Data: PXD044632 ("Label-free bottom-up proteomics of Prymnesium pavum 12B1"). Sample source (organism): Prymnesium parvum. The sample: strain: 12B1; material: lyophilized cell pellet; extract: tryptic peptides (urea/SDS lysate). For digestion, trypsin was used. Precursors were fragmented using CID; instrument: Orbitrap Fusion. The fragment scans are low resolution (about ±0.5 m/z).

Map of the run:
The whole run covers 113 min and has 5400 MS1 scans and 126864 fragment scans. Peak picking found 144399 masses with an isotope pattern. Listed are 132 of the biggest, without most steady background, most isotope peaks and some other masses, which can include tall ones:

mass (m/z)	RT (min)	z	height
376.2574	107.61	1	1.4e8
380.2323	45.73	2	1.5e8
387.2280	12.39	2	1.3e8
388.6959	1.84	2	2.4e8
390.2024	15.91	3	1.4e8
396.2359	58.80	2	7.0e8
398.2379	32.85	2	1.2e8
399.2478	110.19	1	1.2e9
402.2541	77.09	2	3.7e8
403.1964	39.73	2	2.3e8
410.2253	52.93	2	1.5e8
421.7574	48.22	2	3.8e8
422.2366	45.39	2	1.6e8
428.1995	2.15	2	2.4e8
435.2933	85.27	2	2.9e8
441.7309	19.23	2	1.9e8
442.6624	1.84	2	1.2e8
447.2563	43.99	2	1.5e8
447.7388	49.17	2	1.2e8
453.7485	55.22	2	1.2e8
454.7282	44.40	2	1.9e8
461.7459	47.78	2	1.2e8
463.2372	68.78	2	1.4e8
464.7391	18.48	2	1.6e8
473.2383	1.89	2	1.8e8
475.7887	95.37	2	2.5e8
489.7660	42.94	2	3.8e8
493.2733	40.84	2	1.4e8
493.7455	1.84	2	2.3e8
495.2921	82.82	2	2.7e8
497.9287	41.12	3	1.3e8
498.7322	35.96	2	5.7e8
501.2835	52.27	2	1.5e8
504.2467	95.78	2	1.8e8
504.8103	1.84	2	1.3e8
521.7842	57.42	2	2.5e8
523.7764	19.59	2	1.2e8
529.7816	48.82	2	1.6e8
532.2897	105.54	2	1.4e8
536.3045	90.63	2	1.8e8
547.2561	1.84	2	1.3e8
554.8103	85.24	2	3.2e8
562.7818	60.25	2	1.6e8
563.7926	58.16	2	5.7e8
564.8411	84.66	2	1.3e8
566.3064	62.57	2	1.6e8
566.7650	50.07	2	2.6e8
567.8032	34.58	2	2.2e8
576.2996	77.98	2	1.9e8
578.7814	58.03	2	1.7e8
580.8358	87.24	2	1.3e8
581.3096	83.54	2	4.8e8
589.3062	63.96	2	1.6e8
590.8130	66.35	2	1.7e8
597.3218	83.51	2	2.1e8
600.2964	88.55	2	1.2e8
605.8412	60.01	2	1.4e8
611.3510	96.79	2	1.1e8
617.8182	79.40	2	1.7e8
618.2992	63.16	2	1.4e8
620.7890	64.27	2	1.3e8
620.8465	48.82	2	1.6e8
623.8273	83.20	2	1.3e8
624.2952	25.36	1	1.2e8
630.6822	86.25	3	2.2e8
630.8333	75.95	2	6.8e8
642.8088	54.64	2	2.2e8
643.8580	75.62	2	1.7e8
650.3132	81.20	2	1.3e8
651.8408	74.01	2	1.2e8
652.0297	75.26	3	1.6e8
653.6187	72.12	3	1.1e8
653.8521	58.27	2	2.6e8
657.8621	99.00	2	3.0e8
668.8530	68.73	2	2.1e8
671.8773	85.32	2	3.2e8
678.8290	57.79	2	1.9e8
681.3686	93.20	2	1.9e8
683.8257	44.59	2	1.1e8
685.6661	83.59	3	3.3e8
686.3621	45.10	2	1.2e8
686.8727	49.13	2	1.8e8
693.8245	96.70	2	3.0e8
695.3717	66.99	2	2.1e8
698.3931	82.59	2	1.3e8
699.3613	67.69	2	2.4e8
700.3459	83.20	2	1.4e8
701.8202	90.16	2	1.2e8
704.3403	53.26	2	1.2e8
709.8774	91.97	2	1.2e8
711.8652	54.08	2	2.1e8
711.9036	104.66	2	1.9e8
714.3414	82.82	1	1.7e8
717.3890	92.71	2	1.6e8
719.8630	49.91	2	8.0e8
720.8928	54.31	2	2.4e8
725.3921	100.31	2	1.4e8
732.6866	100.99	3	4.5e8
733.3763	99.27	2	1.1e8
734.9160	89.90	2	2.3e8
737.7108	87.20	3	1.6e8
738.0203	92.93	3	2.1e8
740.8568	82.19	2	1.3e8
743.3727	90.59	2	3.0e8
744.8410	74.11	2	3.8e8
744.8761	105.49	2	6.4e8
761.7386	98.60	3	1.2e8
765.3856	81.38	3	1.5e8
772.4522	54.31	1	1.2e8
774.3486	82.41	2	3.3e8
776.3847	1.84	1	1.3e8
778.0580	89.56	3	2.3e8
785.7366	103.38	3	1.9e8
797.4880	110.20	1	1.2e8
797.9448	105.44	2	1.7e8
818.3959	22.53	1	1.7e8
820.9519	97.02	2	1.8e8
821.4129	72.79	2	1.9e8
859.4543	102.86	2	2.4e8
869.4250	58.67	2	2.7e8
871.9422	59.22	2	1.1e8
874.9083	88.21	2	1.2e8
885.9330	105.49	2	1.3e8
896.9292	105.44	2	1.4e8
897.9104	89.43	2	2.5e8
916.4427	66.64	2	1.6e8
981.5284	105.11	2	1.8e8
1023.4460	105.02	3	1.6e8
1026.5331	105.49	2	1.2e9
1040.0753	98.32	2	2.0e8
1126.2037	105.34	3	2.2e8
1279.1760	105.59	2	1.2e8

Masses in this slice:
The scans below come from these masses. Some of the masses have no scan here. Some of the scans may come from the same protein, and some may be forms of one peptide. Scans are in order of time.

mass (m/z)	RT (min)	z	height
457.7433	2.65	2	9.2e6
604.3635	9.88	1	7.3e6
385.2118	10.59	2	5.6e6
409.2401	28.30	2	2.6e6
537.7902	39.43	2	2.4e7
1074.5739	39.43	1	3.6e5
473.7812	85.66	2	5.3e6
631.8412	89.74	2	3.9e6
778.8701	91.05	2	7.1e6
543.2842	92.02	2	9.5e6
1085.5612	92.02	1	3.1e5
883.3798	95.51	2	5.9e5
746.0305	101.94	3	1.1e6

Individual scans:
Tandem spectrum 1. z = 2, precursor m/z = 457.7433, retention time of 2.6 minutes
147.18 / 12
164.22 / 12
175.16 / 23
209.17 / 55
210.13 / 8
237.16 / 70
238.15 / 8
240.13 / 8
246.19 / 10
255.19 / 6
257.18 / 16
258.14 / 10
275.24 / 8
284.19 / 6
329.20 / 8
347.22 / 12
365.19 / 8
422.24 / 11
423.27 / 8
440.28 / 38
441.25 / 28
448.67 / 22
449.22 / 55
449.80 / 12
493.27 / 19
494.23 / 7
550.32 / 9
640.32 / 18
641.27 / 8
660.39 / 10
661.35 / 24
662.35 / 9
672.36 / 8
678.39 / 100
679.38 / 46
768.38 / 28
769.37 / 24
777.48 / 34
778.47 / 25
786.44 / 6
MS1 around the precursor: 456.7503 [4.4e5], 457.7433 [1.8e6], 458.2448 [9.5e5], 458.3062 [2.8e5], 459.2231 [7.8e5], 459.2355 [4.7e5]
Fragment matches: 147.18 y1 +K | 275.24 y2 +Q | 422.24 y3 +F | 550.32 y4 +Q | 678.39 y5 +Q | 777.48 y6 +V | 237.16 b2 +HV | 365.19 b3 +Q | 493.27 b4 +Q | 640.32 b5 +F | 768.38 b6 +Q | 257.18 y2-H2O | 660.39 y5-H2O | 661.35 y5-NH3 | 347.22 b3-H2O | 209.17 a2 | 449.22 precursor-H2O++ | 494.23 b4 iso1 | 641.27 b5 iso1 | 662.35 y5-NH3 iso1 | 679.38 y5 iso1
Putative peptide: HVQQFQK
Confidence: confident, 99%
Alternatives: -

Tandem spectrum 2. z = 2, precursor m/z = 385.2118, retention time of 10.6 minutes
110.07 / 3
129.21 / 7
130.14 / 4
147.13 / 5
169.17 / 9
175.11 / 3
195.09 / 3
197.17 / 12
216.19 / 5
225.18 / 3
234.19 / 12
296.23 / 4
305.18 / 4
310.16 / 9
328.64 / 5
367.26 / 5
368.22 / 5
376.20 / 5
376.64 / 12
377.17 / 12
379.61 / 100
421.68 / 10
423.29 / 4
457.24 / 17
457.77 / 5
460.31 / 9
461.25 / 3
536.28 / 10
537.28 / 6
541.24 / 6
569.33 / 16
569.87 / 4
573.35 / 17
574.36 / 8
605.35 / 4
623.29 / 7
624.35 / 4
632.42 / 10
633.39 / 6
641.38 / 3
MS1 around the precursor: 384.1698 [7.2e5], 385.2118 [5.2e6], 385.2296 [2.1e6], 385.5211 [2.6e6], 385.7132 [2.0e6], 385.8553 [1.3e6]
Fragment matches: 147.13 y1 +K | 234.19 y2 +S | 460.31 y4 +IL | 632.42 y6 +GD | 195.09 b2 +HG | 310.16 b3 +D | 423.29 b4 +I | 536.28 b5 +L | 623.29 b6 +S | 129.21 y1-H2O | 216.19 y2-H2O | 605.35 b6-H2O | 376.20 precursor-H2O++ | 377.17 precursor-NH3++ | 461.25 y4 iso1
Putative peptide: HGDILSK
Confidence: confident, 99%
Alternatives: -

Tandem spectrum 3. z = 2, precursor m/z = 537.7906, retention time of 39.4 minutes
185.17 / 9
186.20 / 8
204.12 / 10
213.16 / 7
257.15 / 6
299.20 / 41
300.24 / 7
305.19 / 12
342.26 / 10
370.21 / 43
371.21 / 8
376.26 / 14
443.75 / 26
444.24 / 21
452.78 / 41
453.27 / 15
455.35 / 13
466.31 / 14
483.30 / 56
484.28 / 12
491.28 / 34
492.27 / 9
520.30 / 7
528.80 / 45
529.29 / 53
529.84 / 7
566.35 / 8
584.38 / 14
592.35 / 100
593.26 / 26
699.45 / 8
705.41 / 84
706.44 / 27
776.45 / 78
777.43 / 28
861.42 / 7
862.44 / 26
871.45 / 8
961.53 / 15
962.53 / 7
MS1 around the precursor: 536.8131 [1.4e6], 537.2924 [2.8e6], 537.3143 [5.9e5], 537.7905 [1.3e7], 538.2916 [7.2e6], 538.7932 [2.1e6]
Fragment matches: 204.12 y2 +GK | 305.19 y3 +T | 376.26 y4 +A | 491.28 y5 +D | 592.35 y6 +T | 705.41 y7 +L | 776.45 y8 +A | 452.78 y9++ +Q | 961.53 y10 +G | 299.20 b3 +LGQ | 370.21 b4 +A | 483.30 b5 +L | 584.38 b6 +T | 699.45 b7 +D | 871.45 b9 +AT | 443.75 y9-H2O++ | 466.31 b5-NH3 | 566.35 b6-H2O | 342.26 a4 | 455.35 a5 | 528.80 precursor-H2O++ | 371.21 b4 iso1 | 484.28 b5 iso1 | 492.27 y5 iso1 | 593.26 y6 iso1 | 706.44 y7 iso1 | 777.43 y8 iso1 | 962.53 y10 iso1
Putative peptide: LGQALTDATGK
Confidence: confident, 99%
Alternatives: -

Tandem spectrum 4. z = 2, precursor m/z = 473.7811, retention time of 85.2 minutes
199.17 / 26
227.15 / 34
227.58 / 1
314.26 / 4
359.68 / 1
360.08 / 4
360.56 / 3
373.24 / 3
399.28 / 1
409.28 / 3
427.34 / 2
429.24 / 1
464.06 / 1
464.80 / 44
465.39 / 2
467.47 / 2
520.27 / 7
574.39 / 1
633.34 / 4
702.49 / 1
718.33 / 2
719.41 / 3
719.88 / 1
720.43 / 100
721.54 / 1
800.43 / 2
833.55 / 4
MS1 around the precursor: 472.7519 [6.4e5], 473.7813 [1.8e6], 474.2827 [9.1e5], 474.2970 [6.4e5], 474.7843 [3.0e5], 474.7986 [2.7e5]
Fragment matches: 373.24 y3 +PEK | 520.27 y4 +F | 633.34 y5 +L | 720.43 y6 +S | 833.55 y7 +L | 227.15 b2 +IL | 314.26 b3 +S | 427.34 b4 +L | 574.39 b5 +F | 409.28 b4-H2O | 199.17 a2 | 464.80 precursor-H2O++ | 721.54 y6 iso1
Putative peptide: ILSLFPEK
Confidence: confident, 99%
Alternatives: -

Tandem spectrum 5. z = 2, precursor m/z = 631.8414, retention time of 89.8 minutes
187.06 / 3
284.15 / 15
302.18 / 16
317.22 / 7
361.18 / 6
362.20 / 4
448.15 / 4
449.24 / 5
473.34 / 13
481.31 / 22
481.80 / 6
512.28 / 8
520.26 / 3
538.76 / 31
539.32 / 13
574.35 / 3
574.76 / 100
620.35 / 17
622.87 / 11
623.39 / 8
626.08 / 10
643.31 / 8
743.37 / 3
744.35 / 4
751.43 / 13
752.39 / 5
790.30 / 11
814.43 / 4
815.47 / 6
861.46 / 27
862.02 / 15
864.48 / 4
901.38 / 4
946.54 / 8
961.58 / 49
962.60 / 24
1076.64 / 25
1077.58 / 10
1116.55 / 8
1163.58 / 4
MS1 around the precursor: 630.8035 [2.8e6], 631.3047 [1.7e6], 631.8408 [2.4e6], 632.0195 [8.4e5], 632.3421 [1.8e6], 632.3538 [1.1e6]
Fragment matches: 317.22 y3 +AVK | 473.34 y5 +GV | 620.35 y6 +F | 751.43 y7 +M | 864.48 y8 +I | 961.58 y9 +P | 481.31 y9++ | 1076.64 y10 +D | 538.76 y10++ | 1163.58 y11 +S | 187.06 b2 +VS | 302.18 b3 +D | 512.28 b5 +PI | 643.31 b6 +M | 790.30 b7 +F | 946.54 b9 +GV | 1116.55 b11 +AV | 284.15 b3-H2O | 622.87 precursor-H2O++ | 752.39 y7 iso1 | 962.60 y9 iso1 | 1077.58 y10 iso1
Putative peptide: VSDPIMFGVAVK
Confidence: confident, 99%
Alternatives: -

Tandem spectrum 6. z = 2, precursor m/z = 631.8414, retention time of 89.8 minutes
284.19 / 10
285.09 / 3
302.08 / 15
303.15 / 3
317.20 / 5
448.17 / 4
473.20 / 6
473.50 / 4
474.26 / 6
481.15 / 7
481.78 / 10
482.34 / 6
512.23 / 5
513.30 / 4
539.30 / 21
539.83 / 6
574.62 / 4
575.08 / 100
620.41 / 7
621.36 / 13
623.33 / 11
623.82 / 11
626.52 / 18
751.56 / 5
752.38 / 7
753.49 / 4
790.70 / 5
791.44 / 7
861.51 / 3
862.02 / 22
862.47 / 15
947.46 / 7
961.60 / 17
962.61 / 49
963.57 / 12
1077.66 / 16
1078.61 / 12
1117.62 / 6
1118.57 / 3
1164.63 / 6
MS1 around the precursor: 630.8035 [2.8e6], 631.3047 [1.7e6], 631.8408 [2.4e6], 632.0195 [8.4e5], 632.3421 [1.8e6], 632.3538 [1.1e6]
The same precursor as scan 5 and at about the same time. Shared peaks include that scan's b3, b5, y3, y5, y6, y7, y9 and y9++.
Fragment matches: 317.20 y3 +AVK | 473.20 y5 +GV | 620.41 y6 +F | 751.56 y7 +M | 961.60 y9 +PI | 481.78 y9++ | 302.08 b3 +VSD | 512.23 b5 +PI | 284.19 b3-H2O | 623.82 precursor-NH3++
Putative peptide: VSDPIMFGVAVK
Confidence: probable, 90%
Alternatives: -

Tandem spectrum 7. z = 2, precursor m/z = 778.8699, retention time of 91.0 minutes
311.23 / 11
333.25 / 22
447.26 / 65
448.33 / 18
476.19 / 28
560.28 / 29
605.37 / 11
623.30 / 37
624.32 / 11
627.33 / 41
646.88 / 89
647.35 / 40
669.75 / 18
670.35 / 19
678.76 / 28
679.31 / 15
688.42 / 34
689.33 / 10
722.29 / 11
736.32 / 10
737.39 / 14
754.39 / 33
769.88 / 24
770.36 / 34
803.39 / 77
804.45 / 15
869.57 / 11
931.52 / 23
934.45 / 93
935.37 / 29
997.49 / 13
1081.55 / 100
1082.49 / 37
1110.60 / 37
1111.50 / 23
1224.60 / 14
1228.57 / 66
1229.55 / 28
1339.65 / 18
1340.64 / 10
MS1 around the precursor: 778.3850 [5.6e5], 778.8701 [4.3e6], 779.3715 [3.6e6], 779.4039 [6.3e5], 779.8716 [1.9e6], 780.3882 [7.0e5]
Fragment matches: 333.25 y3 +DAK | 447.26 y4 +N | 560.28 y5 +I | 688.42 y6 +Q | 803.39 y7 +D | 934.45 y8 +M | 1081.55 y9 +F | 1228.57 y10 +F | 678.76 y11++ +Q | 722.29 y12++ +S | 476.19 b4 | 623.30 b5 +F | 754.39 b6 +M | 997.49 b8 +DQ | 1110.60 b9 +I | 1224.60 b10 +N | 1339.65 b11 +D | 311.23 b3-H2O | 605.37 b5-H2O | 736.32 b6-H2O | 737.39 b6-NH3 | 770.36 precursor-H2O++ | 624.32 b5 iso1 | 689.33 y6 iso1 | 804.45 y7 iso1 | 935.37 y8 iso1 | 1082.49 y9 iso1 | 1111.50 b9 iso1 | 1229.55 y10 iso1 | 1340.64 b11 iso1
Putative peptide: LSQFFMDQINDAK
Confidence: confident, 99%
Alternatives: -

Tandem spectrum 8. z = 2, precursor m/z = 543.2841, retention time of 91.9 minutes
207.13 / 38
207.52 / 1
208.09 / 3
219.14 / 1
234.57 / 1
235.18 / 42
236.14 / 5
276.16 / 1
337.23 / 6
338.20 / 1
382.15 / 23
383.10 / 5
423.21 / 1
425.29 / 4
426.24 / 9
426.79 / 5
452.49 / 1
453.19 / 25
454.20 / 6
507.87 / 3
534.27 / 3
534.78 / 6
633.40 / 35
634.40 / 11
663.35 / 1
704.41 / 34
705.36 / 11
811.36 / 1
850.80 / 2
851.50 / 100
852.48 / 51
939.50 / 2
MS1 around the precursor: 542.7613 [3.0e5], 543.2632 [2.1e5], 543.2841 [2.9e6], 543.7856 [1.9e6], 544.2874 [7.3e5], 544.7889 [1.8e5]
Fragment matches: 276.16 y2 +EK | 423.21 y3 +F | 633.40 y5 +PL | 704.41 y6 +A | 851.50 y7 +F | 426.24 y7++ | 507.87 y8++ +Y | 235.18 b2 +AY | 382.15 b3 +F | 453.19 b4 +A | 663.35 b6 +PL | 939.50 b8 +FE | 207.13 a2 | 425.29 a4 | 534.27 precursor-H2O++ | 383.10 b3 iso1 | 454.20 b4 iso1 | 634.40 y5 iso1 | 705.36 y6 iso1 | 852.48 y7 iso1
Putative peptide: AYFAPLFEK
Confidence: confident, 99%
Alternatives: -

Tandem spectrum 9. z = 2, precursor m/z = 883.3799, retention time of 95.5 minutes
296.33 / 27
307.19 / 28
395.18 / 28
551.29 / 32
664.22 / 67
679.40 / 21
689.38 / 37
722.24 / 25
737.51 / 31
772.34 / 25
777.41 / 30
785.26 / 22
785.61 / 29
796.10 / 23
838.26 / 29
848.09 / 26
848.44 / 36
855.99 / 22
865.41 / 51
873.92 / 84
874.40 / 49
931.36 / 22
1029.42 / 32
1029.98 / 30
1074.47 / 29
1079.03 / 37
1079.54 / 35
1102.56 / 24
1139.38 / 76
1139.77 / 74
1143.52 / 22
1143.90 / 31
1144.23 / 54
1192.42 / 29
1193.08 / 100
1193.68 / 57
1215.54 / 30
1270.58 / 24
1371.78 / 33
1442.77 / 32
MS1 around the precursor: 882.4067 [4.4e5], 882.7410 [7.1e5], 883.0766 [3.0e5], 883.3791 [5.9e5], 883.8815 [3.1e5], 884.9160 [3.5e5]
Fragment matches: 307.19 y2 +C[+57.0215]K | 551.29 y4 +ED | 664.22 y5 +I | 777.41 y6 +I | 848.44 y7 +A | 1139.38 y9 +YQ | 1270.58 y10 +M | 1371.78 y11 +T | 1442.77 y12 +A | 722.24 y12++ | 395.18 b3 +C[+57.0215]YA | 1102.56 b9 | 1215.54 b10 +I | 772.34 b6-H2O | 296.33 a2 | 1074.47 a9 | 873.92 precursor-H2O++
Putative peptide: C[+57.0215]YATMYQAIIEDC[+57.0215]K
Confidence: confident, 99%
Alternatives: -

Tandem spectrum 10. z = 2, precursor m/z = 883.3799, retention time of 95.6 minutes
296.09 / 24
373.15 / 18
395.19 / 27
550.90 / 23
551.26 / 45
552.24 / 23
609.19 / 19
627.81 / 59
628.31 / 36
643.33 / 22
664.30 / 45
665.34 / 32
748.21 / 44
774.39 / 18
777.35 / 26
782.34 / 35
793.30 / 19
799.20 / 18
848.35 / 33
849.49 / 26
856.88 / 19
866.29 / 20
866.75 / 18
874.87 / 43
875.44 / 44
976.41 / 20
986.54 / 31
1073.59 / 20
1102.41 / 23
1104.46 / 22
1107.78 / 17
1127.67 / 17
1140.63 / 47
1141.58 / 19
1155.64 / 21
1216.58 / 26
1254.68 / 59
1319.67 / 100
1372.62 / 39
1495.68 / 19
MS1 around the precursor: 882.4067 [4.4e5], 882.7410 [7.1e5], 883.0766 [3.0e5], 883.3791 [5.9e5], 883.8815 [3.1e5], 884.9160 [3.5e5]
The same precursor as scan 9 and at about the same time. Recurring here: scan 9's b3, b9, y4, y5, y6 and y7.
Fragment matches: 551.26 y4 | 664.30 y5 +I | 777.35 y6 +I | 848.35 y7 +A | 976.41 y8 +Q | 395.19 b3 +C[+57.0215]YA | 1102.41 b9 | 609.19 b5-H2O | 296.09 a2
Putative peptide: C[+57.0215]YATMYQAIIEDC[+57.0215]K
Confidence: probable, 90%
Alternatives: -

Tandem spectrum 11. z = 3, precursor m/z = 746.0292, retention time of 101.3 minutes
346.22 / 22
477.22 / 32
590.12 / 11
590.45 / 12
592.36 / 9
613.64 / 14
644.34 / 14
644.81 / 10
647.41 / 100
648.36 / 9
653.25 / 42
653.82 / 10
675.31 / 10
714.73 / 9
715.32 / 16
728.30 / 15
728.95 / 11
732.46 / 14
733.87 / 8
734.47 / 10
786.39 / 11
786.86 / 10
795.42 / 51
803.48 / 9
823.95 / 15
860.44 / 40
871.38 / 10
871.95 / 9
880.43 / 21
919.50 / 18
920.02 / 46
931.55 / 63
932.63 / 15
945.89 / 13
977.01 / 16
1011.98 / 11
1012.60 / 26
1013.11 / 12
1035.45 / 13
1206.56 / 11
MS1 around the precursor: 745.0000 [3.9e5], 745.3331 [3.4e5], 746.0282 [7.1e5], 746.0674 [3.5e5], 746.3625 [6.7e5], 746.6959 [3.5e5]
Fragment matches: 346.22 y3 +AQK | 477.22 y4 +M | 590.45 y5 +L | 647.41 y6 +G | 860.44 y8 +NV | 931.55 y9 +A | 732.46 b7 | 803.48 b8 +A | 1035.45 b10 +TM | 1206.56 b12 +GN | 653.25 b13++ +V | 795.42 b16++ +ANV | 823.95 b17++ +G | 880.43 b18++ +L | 945.89 b19++ +M | 1012.60 y10-H2O | 715.32 b7-NH3 | 644.34 b13-H2O++ | 786.39 b8-NH3 or b16-H2O++ | 648.36 y6 iso1 | 932.63 y9 iso1
Putative peptide: ANGQFDVATMGNVANVGLMAQK
Confidence: probable, 90%
Alternatives: -

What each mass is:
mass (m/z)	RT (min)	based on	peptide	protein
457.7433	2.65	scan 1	HVQQFQK	Isocitrate dehydrogenase (NADP(+)) (A0AB34IZW7)
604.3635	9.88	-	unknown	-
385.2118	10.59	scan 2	HGDILSK	Isocitrate dehydrogenase (NADP(+)) (A0AB34IZW7)
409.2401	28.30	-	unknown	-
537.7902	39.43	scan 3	LGQALTDATGK	Isocitrate dehydrogenase (NADP(+)) (A0AB34IZW7)
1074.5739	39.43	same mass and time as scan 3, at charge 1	LGQALTDATGK	Isocitrate dehydrogenase (NADP(+)) (A0AB34IZW7)
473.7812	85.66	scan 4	ILSLFPEK	Isocitrate dehydrogenase (NADP(+)) (A0AB34IZW7)
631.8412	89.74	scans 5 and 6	VSDPIMFGVAVK	Isocitrate dehydrogenase (NADP(+)) (A0AB34IZW7)
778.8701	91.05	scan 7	LSQFFMDQINDAK	Isocitrate dehydrogenase (NADP(+)) (A0AB34IZW7)
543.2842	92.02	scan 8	AYFAPLFEK	Isocitrate dehydrogenase (NADP(+)) (A0AB34IZW7)
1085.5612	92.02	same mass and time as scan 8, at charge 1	AYFAPLFEK	Isocitrate dehydrogenase (NADP(+)) (A0AB34IZW7)
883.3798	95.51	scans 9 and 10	C[+57.0215]YATMYQAIIEDC[+57.0215]K	Isocitrate dehydrogenase (NADP(+)) (A0AB34IZW7)
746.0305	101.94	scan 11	ANGQFDVATMGNVANVGLMAQK	Isocitrate dehydrogenase (NADP(+)) (A0AB34IZW7)

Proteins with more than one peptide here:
- Scans 1, 2, 3, 4, 5, 6, 7, 8, 9, 10 and 11: 9 peptides of Isocitrate dehydrogenase (NADP(+)) (AB1Y20_004663, A0AB34IZW7). These scans cover residues 62-69, 245-257, 274-301, 394-429, 603-609 and 643-653 of its 746 residues.